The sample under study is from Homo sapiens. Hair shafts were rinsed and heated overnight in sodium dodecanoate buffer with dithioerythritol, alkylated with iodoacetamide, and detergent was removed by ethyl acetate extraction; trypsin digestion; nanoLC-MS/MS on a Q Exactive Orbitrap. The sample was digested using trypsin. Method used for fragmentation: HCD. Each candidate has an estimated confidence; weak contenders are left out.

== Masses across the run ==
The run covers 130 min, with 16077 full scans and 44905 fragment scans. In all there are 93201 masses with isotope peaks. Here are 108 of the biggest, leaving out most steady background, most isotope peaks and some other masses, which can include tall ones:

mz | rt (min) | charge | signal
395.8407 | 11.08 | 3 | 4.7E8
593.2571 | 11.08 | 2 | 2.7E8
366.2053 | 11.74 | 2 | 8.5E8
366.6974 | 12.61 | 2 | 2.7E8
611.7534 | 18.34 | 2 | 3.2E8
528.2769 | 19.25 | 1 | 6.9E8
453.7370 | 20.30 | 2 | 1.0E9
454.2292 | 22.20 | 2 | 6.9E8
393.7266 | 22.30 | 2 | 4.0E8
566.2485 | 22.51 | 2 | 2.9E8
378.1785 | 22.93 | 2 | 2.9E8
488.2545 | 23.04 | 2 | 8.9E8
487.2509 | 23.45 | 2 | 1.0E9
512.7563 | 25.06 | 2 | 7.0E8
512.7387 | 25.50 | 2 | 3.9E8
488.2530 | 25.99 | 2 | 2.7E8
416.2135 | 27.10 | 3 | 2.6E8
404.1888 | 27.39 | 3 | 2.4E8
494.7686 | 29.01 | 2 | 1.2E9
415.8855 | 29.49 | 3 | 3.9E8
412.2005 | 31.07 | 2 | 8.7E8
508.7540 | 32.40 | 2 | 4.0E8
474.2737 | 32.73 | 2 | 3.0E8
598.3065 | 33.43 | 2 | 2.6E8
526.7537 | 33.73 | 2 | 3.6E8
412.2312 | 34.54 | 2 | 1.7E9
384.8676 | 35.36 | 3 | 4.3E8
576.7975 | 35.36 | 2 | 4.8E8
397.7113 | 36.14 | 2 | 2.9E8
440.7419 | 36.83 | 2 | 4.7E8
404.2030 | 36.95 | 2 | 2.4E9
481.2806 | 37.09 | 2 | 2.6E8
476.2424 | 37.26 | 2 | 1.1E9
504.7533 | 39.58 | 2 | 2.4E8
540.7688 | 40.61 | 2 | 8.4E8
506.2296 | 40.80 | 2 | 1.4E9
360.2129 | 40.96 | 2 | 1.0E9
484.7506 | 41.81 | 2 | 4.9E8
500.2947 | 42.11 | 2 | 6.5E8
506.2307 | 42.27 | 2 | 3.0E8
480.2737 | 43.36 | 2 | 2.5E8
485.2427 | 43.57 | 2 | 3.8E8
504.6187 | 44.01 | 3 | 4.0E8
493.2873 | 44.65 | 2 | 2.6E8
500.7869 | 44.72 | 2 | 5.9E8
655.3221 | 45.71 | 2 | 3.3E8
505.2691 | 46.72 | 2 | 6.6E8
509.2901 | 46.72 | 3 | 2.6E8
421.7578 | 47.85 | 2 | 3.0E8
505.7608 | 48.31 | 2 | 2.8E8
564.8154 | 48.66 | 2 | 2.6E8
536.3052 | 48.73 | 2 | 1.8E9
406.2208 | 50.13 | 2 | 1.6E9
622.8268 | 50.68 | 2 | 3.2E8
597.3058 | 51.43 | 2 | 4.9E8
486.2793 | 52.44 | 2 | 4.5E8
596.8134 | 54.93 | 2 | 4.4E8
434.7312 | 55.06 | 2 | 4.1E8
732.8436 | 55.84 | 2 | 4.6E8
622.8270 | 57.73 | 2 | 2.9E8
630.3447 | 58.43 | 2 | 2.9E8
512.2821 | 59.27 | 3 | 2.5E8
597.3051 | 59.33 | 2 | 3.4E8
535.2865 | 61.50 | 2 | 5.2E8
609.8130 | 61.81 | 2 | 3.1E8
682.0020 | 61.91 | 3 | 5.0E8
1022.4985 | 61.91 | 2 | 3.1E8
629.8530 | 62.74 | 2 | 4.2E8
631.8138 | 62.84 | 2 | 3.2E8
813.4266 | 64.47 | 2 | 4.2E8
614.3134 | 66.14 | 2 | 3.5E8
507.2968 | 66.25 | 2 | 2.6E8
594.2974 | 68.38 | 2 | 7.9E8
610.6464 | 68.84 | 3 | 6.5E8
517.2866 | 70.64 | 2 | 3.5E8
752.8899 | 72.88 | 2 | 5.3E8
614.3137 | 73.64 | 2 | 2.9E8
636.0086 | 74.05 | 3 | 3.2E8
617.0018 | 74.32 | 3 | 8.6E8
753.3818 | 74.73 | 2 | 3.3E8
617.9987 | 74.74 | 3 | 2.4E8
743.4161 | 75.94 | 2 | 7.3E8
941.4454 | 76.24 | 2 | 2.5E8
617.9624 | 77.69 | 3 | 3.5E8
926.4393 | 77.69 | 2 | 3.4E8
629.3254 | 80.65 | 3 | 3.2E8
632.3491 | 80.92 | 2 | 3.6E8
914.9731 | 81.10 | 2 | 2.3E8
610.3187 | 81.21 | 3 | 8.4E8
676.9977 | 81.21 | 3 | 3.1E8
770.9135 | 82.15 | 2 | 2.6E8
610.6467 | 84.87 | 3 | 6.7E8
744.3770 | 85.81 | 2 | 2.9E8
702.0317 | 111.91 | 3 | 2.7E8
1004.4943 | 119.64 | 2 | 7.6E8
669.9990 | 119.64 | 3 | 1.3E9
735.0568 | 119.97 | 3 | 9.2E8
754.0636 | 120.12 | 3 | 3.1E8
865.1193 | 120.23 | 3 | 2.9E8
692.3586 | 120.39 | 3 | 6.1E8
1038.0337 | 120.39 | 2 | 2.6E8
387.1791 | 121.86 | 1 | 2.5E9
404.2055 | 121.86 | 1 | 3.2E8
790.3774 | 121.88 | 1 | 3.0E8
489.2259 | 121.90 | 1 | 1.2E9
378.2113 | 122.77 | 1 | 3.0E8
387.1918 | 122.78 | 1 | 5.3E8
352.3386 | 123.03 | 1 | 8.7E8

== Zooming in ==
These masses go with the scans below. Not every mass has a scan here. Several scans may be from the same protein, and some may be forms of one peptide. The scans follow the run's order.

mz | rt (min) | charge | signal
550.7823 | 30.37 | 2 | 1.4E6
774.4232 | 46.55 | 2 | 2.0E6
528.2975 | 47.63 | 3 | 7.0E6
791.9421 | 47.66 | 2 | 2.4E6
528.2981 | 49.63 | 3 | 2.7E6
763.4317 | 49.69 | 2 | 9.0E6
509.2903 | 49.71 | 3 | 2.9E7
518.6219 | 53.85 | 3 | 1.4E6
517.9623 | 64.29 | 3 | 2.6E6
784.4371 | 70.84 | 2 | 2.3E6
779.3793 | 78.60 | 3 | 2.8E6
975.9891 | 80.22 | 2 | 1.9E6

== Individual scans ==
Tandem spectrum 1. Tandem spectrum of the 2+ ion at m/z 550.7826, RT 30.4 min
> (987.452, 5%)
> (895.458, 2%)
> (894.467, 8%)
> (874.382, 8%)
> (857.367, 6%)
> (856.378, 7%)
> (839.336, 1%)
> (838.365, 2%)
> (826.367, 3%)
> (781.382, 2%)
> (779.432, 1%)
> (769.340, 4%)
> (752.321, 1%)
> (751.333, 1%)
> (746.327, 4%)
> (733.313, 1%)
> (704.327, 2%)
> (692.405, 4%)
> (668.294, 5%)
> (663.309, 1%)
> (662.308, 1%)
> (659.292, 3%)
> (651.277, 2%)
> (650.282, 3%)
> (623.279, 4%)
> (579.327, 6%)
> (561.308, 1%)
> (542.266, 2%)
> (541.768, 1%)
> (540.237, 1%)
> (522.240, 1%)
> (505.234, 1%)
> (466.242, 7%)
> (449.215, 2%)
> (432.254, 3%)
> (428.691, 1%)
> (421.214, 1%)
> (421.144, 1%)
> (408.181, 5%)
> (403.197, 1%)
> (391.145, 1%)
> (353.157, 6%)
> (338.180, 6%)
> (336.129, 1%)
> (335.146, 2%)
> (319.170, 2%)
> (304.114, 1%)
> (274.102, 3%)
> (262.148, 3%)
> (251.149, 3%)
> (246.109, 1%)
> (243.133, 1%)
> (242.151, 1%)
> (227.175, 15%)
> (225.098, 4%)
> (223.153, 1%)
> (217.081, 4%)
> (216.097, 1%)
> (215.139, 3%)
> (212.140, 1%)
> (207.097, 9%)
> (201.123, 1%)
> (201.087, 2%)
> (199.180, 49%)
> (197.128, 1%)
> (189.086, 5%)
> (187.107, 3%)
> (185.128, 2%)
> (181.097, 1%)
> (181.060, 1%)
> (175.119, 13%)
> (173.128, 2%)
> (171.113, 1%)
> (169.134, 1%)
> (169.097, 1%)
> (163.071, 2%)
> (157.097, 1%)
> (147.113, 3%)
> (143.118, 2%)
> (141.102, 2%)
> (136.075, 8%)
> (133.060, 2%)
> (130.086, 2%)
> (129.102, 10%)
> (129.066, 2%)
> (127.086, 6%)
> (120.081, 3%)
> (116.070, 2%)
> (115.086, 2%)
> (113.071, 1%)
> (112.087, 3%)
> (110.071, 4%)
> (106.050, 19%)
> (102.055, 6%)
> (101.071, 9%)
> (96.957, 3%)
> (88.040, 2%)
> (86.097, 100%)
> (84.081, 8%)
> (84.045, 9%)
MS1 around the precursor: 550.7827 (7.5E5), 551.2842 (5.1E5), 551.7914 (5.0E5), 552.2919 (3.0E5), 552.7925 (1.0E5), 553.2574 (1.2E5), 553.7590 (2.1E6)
Putative peptide: ILQSHISDTS (high, 99%)
Protein: Keratin, type II cuticular Hb1 (KRT81, Q14533) (or a close relative)
Peak assignments:
84.045 immonium Q-NH3
86.097 immonium L/I
88.040 y1-H2O
101.071 immonium Q
106.050 y1
110.071 immonium H
173.128 internal IS-CO
189.086 y2-H2O
199.180 a2
201.123 internal IS
207.097 y2
216.097 internal QS
217.081 internal DT
223.153 internal HI-CO
225.098 internal SH
227.175 b2
242.151 internal LQ
251.149 internal HI
304.114 y3-H2O
335.146 internal QSH-H2O
338.180 internal SHI
353.157 internal QSH
391.145 y4-H2O
428.691 y8-H2O++
466.242 internal LQSH
522.240 y5
541.768 p-H2O++
542.266 p-NH3++
561.308 b5-H2O
579.327 b5
659.292 y6
692.405 b6
746.327 y7
779.432 b7
856.378 y8-H2O
857.367 y8-NH3
874.382 y8
894.467 b8

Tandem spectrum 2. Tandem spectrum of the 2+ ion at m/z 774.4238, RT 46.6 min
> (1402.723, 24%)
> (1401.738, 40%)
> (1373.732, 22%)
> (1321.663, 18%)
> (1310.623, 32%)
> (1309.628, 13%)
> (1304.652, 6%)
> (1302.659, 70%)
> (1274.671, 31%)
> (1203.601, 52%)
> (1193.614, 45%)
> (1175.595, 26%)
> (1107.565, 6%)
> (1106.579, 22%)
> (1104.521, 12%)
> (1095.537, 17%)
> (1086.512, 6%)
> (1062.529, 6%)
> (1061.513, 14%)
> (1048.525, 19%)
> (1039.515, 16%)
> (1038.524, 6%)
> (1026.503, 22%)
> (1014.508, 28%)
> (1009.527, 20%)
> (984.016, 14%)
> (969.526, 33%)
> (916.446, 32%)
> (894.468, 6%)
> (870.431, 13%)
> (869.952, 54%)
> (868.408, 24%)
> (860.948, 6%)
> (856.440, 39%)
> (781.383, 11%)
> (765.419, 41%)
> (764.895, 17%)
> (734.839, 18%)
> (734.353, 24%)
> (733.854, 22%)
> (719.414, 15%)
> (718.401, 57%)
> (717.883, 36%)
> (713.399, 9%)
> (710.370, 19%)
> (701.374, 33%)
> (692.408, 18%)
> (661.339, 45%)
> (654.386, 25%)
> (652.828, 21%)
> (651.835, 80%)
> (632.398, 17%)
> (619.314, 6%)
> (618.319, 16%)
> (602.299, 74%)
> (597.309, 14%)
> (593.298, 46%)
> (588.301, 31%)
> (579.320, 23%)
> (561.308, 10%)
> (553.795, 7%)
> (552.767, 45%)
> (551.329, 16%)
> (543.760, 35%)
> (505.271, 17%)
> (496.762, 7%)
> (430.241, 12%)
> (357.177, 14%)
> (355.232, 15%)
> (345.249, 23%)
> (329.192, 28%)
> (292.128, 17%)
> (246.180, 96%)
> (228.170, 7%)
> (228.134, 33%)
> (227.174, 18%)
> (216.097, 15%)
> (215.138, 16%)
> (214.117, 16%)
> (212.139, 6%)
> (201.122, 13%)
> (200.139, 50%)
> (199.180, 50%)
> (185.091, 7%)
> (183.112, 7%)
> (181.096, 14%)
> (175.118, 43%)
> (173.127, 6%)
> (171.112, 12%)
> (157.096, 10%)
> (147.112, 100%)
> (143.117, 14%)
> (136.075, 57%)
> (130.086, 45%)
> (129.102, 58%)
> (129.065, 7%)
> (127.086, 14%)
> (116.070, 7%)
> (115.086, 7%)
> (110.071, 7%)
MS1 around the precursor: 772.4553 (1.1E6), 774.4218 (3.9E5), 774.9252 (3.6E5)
Against scan 1, the neutral mass is about 447.28 Da heavier. Shared peaks include that scan's b2, b5 and b6. Shifted by that mass: scan 1's y5 to 969.526 (y9 here), y6 to 1106.579 (y10 here), y7 to 1193.614 (y11 here), y8 to 1321.663 (y12 here).
Putative peptide: ILQSHISDTSVVVK with a sodium ion in place of a proton (+21.982 Da); the site is not settled (fairly high, 90%)
Protein: Keratin, type II cuticular Hb1 (KRT81, Q14533) (or a close relative)
Peak assignments:
110.071 immonium H
129.102 y1-H2O
130.086 y1-NH3
147.112 y1
173.127 internal IS-CO
183.112 internal IS-H2O
199.180 a2
201.122 internal IS
216.097 internal QS
227.174 b2
228.170 y2-H2O
246.180 y2
345.249 y3
355.232 b3
543.760 b10-H2O++
551.329 a5
552.767 b10++
553.795 y10++
561.308 b5-H2O
579.320 b5
588.301 y11-H2O++
593.298 b11-H2O++
597.309 y11++
602.299 b11++
632.398 y6
651.835 b12++
652.828 y12-NH3++
661.339 y12++
692.408 b6
701.374 b13++
717.883 y13++
765.419 p-H2O++
856.440 y8
916.446 b8
969.526 y9
1086.512 b10-H2O
1104.521 b10
1106.579 y10
1175.595 y11-H2O
1193.614 y11
1203.601 b11
1274.671 a12
1302.659 b12
1304.652 y12-NH3
1321.663 y12
1373.732 a13
1401.738 b13

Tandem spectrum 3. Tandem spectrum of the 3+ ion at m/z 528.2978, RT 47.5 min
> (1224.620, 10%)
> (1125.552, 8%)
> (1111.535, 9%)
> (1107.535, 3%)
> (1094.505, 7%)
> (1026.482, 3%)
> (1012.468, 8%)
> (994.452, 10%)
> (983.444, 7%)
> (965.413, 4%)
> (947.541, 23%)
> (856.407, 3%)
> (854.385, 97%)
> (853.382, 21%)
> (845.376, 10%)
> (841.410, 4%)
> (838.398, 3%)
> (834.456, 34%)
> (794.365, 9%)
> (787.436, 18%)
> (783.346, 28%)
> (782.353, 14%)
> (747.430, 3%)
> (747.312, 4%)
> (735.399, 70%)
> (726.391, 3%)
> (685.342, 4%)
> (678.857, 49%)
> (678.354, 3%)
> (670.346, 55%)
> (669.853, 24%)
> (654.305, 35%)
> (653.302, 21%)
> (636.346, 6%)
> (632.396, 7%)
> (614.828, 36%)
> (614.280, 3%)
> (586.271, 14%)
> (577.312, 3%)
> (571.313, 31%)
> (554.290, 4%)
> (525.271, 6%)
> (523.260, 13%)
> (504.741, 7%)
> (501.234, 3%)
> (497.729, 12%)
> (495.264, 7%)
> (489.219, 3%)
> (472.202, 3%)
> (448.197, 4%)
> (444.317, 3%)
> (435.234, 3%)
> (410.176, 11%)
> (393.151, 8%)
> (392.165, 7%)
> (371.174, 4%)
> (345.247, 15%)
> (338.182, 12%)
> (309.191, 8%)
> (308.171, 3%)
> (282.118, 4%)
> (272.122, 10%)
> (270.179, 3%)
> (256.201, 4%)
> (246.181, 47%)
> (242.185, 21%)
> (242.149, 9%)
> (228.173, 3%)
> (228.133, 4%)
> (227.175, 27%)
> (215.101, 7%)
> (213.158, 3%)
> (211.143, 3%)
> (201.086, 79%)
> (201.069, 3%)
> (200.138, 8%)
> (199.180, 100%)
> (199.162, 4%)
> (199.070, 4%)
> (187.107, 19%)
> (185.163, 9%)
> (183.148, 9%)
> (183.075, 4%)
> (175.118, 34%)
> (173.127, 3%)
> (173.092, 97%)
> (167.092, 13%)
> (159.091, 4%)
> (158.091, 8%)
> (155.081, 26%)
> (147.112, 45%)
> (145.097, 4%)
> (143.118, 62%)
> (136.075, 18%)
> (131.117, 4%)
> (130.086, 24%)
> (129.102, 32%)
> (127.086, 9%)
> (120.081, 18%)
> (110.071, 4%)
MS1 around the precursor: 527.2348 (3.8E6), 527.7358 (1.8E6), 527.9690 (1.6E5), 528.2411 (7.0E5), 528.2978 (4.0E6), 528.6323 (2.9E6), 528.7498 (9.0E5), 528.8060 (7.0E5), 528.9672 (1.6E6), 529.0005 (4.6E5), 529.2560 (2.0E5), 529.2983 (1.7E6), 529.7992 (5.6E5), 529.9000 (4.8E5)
Compared with scan 2, the neutral mass is about 35.04 Da heavier. Recurring here: scan 2's b2, y1, y2, y3 and y6. Shifted by that mass, divided by the ion's charge: scan 2's y10++ to 571.313, y11++ to 614.828, y12++ to 678.857, y13++ to 735.399.
Putative peptide: ILQSH[Carbamidomethyl]ISDTSVVVK (fairly high, 90%)
Protein: Keratin, type II cuticular Hb1 (KRT81, Q14533) (or a close relative)
Peak assignments:
110.071 immonium H
129.102 y1-H2O
130.086 y1-NH3
147.112 y1
173.127 y3++
199.180 a2
227.175 b2
246.181 y2
345.247 y3
392.165 internal QSH[Carbamidomethyl]-H2O
410.176 internal QSH[Carbamidomethyl]
444.317 y4
523.260 internal LQSH[Carbamidomethyl]
571.313 y10++
614.828 y11++
632.396 y6
636.346 b5
669.853 y12-H2O++
670.346 y12-NH3++
678.857 y12++
726.391 y13-H2O++
735.399 y13++
834.456 y8
947.541 y9

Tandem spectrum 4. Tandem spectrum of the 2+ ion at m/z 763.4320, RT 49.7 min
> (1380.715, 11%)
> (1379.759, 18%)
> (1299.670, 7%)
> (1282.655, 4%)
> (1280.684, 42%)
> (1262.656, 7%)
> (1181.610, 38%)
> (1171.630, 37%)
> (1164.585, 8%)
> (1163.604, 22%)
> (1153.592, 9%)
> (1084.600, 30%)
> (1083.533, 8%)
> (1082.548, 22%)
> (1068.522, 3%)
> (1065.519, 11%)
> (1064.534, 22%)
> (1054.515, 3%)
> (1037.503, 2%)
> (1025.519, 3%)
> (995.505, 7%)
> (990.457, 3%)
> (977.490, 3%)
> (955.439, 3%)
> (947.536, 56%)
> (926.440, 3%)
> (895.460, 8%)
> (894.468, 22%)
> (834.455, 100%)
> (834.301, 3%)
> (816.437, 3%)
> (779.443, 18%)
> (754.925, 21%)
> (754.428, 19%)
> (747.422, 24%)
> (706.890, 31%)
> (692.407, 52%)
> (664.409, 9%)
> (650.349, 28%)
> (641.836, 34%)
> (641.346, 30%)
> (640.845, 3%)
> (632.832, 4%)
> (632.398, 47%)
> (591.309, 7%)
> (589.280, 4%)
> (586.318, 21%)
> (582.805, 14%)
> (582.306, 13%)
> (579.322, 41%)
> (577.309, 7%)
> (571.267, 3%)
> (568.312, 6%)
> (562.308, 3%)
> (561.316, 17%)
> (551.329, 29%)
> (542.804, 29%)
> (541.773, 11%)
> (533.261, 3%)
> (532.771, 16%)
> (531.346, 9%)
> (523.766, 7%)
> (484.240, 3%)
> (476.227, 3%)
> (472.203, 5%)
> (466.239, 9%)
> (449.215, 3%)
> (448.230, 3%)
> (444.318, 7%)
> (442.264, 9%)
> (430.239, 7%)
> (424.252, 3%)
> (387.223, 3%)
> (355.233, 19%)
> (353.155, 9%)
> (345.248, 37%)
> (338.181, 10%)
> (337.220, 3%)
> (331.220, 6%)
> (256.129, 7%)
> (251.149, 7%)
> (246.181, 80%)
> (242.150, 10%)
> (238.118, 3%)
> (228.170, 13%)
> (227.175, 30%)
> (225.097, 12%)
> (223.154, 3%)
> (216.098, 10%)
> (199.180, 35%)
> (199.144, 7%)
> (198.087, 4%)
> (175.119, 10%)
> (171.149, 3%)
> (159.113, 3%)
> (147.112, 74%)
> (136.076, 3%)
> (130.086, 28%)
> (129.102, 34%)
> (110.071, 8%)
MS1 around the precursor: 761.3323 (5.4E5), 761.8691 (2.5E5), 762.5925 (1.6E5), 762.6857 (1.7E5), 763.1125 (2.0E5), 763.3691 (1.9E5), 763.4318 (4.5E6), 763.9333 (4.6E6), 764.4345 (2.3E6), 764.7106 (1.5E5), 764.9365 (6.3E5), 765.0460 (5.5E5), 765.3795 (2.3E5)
Against scan 3, this peptide measures about 57.02 Da lighter. Recurring here: that scan's b2, y1, y2, y3, y4, y6, y8 and y9. Shifted by that mass, divided by the ion's charge: that scan's b5 to 579.322, y10++ to 542.804, y11++ to 586.318, y12++ to 650.349, y13++ to 706.890.
Putative peptide: ILQSHISDTSVVVK (high, 99%)
Protein: Keratin, type II cuticular Hb1 (KRT81, Q14533) (or a close relative)
Peak assignments:
110.071 immonium H
129.102 y1-H2O
130.086 y1-NH3
147.112 y1
171.149 internal VV-CO
198.087 internal QS-H2O
199.144 internal VV
199.180 a2
216.098 internal QS
223.154 internal HI-CO
225.097 internal SH
227.175 b2
228.170 y2-H2O
242.150 internal LQ
246.181 y2
251.149 internal HI
337.220 b3-H2O
338.181 internal SHI
345.248 y3
353.155 internal QSH
355.233 b3
387.223 internal TSVV
424.252 b4-H2O
442.264 b4
444.318 y4
466.239 internal LQSH
531.346 y5
532.771 b10-H2O++
533.261 b10-NH3++
541.773 b10++
542.804 y10++
551.329 a5
561.316 b5-H2O
577.309 y11-H2O++
579.322 b5
582.306 b11-H2O++
582.805 b11-NH3++
586.318 y11++
591.309 b11++
632.398 y6
640.845 b12++
641.346 y12-H2O++
641.836 y12-NH3++
650.349 y12++
664.409 a6
692.407 b6
706.890 y13++
747.422 y7
754.428 p-H2O++
754.925 p-NH3++
779.443 b7
816.437 y8-H2O
834.455 y8
894.468 b8
947.536 y9
977.490 b9-H2O
995.505 b9
1064.534 b10-H2O
1065.519 b10-NH3
1082.548 b10
1084.600 y10
1163.604 b11-H2O
1164.585 b11-NH3
1171.630 y11
1181.610 b11
1262.656 b12-H2O
1280.684 b12
1282.655 y12-NH3
1299.670 y12
1379.759 b13

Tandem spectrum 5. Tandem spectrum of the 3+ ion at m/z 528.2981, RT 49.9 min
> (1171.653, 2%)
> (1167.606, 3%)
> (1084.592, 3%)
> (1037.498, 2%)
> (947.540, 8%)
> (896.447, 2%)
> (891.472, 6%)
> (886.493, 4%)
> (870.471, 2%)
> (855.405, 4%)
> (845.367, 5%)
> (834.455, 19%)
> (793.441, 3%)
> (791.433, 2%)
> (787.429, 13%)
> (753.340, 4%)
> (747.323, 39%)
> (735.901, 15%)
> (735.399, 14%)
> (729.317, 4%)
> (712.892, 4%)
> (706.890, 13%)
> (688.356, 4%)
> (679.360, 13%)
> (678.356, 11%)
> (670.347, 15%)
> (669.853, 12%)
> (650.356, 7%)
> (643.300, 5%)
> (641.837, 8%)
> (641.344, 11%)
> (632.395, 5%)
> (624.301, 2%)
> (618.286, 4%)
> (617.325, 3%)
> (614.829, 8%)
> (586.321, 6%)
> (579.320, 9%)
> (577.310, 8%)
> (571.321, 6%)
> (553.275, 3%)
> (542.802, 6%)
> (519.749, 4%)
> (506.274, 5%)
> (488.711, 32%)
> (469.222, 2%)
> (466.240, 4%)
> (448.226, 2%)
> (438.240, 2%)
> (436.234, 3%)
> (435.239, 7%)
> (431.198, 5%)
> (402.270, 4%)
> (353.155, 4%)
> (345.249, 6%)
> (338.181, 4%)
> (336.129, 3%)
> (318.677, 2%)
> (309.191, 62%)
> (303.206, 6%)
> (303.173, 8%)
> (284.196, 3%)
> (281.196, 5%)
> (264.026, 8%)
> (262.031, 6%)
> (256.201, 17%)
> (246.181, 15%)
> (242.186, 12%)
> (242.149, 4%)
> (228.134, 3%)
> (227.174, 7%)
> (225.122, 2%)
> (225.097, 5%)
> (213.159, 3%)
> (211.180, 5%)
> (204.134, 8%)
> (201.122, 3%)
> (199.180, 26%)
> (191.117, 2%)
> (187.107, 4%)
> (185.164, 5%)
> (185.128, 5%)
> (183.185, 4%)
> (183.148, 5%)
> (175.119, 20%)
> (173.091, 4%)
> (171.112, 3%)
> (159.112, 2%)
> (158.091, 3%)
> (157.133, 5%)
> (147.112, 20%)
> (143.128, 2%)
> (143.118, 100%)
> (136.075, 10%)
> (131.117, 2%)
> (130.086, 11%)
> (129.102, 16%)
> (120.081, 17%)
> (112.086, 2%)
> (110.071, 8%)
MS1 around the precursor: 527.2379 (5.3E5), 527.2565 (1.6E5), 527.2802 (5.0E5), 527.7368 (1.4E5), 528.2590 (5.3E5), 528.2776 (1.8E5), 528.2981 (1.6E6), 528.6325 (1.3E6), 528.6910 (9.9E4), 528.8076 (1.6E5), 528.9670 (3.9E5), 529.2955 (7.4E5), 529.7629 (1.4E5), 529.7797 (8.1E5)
The same precursor as scan 3, but 2 min later. A modification may sit on another residue here, which would move the fragments between the two sites. The peaks in common include that scan's y1, y2, y3, y6, y8 and y9.
Putative peptide: [Carbamidomethyl]-ILQSHISDTSVVVK (medium, 80%)
Protein: Keratin, type II cuticular Hb1 (KRT81, Q14533) (or a close relative), if the peptide is right
Peak assignments:
110.071 immonium H
129.102 y1-H2O
130.086 y1-NH3
143.118 a1
147.112 y1
171.112 b1
246.181 y2
256.201 a2
284.196 b2
318.677 b5++
338.181 internal SHI
345.249 y3
353.155 internal QSH
466.240 internal LQSH
542.802 y10++
577.310 y11-H2O++
586.321 y11++
632.395 y6
641.344 y12-H2O++
641.837 y12-NH3++
706.890 y13++
834.455 y8
947.540 y9
1084.592 y10

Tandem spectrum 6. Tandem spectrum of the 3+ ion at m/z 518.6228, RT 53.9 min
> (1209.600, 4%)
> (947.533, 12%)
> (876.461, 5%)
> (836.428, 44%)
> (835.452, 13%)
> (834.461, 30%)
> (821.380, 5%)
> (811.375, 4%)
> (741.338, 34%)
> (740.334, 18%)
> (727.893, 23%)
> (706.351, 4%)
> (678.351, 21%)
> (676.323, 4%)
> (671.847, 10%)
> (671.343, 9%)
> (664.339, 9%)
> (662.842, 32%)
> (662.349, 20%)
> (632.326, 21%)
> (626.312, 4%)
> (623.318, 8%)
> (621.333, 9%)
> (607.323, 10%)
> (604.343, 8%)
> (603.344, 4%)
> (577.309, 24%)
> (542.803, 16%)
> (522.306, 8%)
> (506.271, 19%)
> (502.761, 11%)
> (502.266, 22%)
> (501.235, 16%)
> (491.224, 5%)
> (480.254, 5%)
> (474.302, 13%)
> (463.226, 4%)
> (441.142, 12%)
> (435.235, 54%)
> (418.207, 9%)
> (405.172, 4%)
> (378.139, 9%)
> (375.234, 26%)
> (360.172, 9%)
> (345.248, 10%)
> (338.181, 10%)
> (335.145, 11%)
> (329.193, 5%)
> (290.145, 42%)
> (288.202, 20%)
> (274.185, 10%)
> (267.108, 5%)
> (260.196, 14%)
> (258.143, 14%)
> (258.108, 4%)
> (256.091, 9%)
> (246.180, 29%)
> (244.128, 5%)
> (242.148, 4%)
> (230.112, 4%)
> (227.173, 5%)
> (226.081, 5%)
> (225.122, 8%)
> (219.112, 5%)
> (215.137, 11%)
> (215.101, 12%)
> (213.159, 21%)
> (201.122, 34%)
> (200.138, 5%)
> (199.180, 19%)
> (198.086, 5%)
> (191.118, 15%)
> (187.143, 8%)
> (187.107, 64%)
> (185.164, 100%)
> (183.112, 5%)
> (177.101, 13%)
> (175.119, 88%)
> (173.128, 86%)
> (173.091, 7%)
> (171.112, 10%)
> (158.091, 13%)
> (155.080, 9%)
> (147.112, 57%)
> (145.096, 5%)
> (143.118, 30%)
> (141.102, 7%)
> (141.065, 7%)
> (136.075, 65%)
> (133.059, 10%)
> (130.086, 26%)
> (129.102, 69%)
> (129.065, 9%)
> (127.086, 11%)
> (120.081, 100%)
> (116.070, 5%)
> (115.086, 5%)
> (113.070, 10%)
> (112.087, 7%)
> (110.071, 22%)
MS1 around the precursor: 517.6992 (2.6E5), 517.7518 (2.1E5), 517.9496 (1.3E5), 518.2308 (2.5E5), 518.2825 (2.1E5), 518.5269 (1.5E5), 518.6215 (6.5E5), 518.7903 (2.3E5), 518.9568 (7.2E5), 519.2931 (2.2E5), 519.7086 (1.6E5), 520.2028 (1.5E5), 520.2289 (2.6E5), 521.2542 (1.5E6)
Relative to scan 4, the neutral mass is about 28.00 Da heavier. Recurring here: that scan's b2, y1, y2, y3, y8, y9 and y10++. Moved by the same mass, divided by the ion's charge: scan 4's b5 to 607.323, b11 to 1209.600, y12++ to 664.339.
Putative peptide: ILQS[Formyl]HISDTSVVVK (medium, 70%); [Formyl]-ILQSHISDTSVVVK (very low, 20%)
Protein: Keratin, type II cuticular Hb1 (KRT81, Q14533) (or a close relative)
Peak assignments under the best match:
110.071 immonium H
129.102 y1-H2O
130.086 y1-NH3
147.112 y1
173.128 y3++
199.180 a2
227.173 b2
246.180 y2
345.248 y3
542.803 y10++
607.323 b5
664.339 y12++
834.461 y8
947.533 y9
1209.600 b11

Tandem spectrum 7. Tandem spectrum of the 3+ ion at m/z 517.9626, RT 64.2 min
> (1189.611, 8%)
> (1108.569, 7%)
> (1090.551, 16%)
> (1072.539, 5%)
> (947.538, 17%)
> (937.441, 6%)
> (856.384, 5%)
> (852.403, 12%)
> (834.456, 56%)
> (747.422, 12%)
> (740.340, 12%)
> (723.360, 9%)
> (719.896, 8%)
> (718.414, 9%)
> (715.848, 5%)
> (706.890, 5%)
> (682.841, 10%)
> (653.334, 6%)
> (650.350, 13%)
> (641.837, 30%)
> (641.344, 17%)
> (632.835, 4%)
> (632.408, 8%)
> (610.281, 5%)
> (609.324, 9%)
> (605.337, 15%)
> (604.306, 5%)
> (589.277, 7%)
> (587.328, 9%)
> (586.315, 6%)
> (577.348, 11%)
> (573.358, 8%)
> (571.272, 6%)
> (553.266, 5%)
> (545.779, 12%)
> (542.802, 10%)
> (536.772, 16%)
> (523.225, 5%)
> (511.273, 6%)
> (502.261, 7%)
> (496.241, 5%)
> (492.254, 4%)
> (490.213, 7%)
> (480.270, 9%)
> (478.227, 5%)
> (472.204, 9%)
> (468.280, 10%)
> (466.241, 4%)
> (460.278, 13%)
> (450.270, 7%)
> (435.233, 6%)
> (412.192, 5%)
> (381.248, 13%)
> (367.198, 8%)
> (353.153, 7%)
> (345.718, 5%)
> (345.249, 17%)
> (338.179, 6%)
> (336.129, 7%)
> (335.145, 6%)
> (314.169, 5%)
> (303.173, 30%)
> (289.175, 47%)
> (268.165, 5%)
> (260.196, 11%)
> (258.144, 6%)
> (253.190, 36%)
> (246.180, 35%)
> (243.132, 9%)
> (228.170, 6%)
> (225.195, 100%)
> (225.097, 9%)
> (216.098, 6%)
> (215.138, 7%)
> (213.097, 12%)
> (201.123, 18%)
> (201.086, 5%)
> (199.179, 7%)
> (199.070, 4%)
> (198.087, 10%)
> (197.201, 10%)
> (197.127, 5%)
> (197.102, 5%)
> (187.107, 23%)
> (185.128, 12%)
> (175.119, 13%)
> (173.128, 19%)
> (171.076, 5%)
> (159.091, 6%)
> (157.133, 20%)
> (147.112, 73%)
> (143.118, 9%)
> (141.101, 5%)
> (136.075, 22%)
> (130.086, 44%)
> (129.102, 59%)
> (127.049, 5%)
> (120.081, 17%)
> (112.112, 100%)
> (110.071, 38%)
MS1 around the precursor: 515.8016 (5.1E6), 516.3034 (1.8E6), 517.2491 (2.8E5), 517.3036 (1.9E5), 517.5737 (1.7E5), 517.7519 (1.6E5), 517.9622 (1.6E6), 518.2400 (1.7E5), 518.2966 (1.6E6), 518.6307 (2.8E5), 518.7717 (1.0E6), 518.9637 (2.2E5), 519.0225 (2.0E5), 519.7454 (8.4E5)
Relative to scan 4, this peptide measures about 26.02 Da heavier. Recurring here: that scan's y3, y7, y8, y9, y10++, y11++, y12++ and y13++. Shifted by that mass: that scan's b2 to 253.190, b3 to 381.248, b4 to 468.280, b5 to 605.337, b10 to 1108.569.
Putative peptide: [Delta:H(2)C(2)]-ILQSHISDTSVVVK (medium, 80%)
Protein: Keratin, type II cuticular Hb1 (KRT81, Q14533) (or a close relative), if the peptide is right
Peak assignments:
110.071 immonium H
112.112 a1
129.102 y1-H2O
130.086 y1-NH3
147.112 y1
173.128 y3++
187.107 internal SV
197.102 internal SH-CO
198.087 internal QS-H2O
201.123 internal IS
216.098 internal QS
225.097 internal SH
225.195 a2
228.170 y2-H2O
246.180 y2
253.190 b2
303.173 b5++
335.145 internal QSH-H2O
338.179 internal SHI
345.249 y3
353.153 internal QSH
381.248 b3
450.270 b4-H2O
466.241 internal LQSH
468.280 b4
502.261 b9-H2O++
511.273 b9++
542.802 y10++
545.779 b10-H2O++
577.348 a5
586.315 y11++
587.328 b5-H2O
605.337 b5
641.344 y12-H2O++
641.837 y12-NH3++
650.350 y12++
706.890 y13++
747.422 y7
834.456 y8
947.538 y9
1090.551 b10-H2O
1108.569 b10
1189.611 b11-H2O

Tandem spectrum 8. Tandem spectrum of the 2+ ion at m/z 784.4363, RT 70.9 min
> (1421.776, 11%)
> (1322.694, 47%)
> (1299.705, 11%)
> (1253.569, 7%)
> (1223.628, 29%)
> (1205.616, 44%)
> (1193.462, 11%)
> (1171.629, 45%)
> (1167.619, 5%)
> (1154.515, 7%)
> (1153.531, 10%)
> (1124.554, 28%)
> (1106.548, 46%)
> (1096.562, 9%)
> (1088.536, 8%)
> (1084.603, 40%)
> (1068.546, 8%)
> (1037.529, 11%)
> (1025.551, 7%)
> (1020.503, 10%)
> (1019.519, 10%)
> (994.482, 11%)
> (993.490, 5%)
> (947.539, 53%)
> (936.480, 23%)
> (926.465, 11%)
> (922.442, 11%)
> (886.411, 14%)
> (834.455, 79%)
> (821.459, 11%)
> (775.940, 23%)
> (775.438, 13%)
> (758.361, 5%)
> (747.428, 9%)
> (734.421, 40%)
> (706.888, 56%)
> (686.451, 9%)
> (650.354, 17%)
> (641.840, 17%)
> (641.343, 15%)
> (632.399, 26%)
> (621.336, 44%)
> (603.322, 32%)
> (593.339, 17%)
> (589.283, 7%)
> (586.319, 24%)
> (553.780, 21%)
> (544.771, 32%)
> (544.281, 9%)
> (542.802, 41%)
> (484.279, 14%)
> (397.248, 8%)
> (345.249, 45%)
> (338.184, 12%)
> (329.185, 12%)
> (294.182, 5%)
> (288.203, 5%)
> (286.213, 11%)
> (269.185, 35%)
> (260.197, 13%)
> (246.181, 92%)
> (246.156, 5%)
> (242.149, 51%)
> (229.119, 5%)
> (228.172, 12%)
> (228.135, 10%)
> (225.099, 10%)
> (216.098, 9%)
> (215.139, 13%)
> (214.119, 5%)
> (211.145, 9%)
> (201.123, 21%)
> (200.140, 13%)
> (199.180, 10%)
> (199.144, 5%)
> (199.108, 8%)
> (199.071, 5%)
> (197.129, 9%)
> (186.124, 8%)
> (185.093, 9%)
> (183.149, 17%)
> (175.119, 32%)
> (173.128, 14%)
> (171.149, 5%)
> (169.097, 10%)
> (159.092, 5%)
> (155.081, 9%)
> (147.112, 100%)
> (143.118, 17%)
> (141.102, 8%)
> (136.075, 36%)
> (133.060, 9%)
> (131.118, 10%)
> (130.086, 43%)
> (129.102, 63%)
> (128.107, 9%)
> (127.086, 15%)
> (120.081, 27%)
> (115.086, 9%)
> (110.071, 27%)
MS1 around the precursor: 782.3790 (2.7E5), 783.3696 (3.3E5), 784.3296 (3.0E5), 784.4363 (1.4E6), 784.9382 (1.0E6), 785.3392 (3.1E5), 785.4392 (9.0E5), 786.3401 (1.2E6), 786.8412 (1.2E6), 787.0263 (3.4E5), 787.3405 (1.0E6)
Against scan 3, this peptide measures about 15.01 Da lighter. The peaks in common include scan 3's y1, y2, y3, y6, y8 and y9. Shifted by that mass: scan 3's b5 to 621.336.
Putative peptide: [Acetyl]-ILQSHISDTSVVVK (fairly high, 85%)
Protein: Keratin, type II cuticular Hb1 (KRT81, Q14533) (or a close relative)
Peak assignments:
110.071 immonium H
128.107 a1
129.102 y1-H2O
130.086 y1-NH3
147.112 y1
171.149 internal VV-CO
173.128 internal IS-CO
199.144 internal VV
201.123 internal IS
216.098 internal QS
225.099 internal SH
228.172 y2-H2O
242.149 internal LQ
246.181 y2
269.185 b2
329.185 internal LQS
338.184 internal SHI
345.249 y3
397.248 b3
484.279 b4
542.802 y10++
553.780 b10-H2O++
586.319 y11++
593.339 a5
603.322 b5-H2O
621.336 b5
632.399 y6
641.343 y12-H2O++
641.840 y12-NH3++
650.354 y12++
706.888 y13++
734.421 b6
747.428 y7
775.438 p-H2O++
775.940 p-H2O++ M+1
821.459 b7
834.455 y8
936.480 b8
947.539 y9
1019.519 b9-H2O
1020.503 b9-NH3
1037.529 b9
1084.603 y10
1096.562 a10
1106.548 b10-H2O
1124.554 b10
1171.629 y11
1205.616 b11-H2O
1223.628 b11
1299.705 y12
1322.694 b12
1421.776 b13

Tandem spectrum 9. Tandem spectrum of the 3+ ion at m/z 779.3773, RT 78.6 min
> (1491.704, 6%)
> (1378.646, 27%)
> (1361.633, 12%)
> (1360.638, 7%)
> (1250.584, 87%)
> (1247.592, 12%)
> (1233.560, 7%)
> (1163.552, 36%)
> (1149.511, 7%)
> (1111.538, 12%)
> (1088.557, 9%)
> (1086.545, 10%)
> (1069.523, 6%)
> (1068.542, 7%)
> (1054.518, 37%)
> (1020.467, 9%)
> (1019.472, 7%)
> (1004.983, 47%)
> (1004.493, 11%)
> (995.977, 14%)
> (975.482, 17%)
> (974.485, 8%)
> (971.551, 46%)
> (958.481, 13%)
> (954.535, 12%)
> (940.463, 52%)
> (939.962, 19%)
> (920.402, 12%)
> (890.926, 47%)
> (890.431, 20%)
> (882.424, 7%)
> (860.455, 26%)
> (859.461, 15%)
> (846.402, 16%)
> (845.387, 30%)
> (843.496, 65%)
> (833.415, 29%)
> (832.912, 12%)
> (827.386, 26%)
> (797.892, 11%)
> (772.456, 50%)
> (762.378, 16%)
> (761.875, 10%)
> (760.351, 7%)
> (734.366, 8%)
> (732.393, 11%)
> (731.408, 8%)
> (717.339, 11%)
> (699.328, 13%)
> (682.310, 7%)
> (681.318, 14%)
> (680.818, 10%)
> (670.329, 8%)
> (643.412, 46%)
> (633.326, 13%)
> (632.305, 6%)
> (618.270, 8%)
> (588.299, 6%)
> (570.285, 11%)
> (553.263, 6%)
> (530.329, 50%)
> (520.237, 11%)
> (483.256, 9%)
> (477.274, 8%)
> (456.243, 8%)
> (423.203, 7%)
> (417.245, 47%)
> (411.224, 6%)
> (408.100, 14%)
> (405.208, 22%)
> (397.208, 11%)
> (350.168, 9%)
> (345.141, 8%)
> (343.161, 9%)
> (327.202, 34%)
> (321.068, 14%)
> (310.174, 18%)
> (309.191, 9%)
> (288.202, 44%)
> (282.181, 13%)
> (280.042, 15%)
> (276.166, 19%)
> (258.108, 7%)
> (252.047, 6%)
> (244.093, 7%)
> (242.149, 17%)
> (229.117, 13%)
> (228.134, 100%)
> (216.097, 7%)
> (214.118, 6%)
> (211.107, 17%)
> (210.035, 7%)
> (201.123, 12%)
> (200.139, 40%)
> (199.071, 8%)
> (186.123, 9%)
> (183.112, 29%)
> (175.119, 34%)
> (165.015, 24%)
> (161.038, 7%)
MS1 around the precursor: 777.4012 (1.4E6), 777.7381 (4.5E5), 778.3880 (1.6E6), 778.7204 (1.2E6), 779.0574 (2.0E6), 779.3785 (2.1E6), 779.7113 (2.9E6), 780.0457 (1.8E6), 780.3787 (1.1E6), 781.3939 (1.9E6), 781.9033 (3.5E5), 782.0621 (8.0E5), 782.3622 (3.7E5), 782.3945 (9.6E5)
Putative peptide: none found

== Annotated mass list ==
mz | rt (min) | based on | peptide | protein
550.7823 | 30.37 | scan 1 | ILQSHISDTS | KRT81 (or a close relative)
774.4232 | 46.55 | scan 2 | ILQSHISDTSVVVK with a sodium ion in place of a proton (+21.982 Da); the site is not settled | KRT81 (or a close relative)
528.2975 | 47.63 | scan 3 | ILQSH[Carbamidomethyl]ISDTSVVVK | KRT81 (or a close relative)
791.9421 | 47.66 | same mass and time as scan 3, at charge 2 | ILQSH[Carbamidomethyl]ISDTSVVVK | KRT81 (or a close relative)
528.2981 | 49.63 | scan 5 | [Carbamidomethyl]-ILQSHISDTSVVVK (uncertain) | KRT81 (or a close relative), if the peptide is right
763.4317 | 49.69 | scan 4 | ILQSHISDTSVVVK | KRT81 (or a close relative)
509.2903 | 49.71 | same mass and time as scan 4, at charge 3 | ILQSHISDTSVVVK | KRT81 (or a close relative)
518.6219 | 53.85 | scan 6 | ILQS[Formyl]HISDTSVVVK (site uncertain) | KRT81 (or a close relative)
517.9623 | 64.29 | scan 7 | [Delta:H(2)C(2)]-ILQSHISDTSVVVK (uncertain) | KRT81 (or a close relative), if the peptide is right
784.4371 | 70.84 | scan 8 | [Acetyl]-ILQSHISDTSVVVK | KRT81 (or a close relative)
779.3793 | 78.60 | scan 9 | unknown | -
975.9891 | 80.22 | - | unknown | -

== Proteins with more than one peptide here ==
- Scans 1, 2, 3, 4, 6 and 8: 2 peptides of Keratin, type II cuticular Hb1 (KRT81, Q14533). These scans cover residues 249-262 of its 505 residues. Each could also come from a close relative. Scans 5 and 7 may belong here too.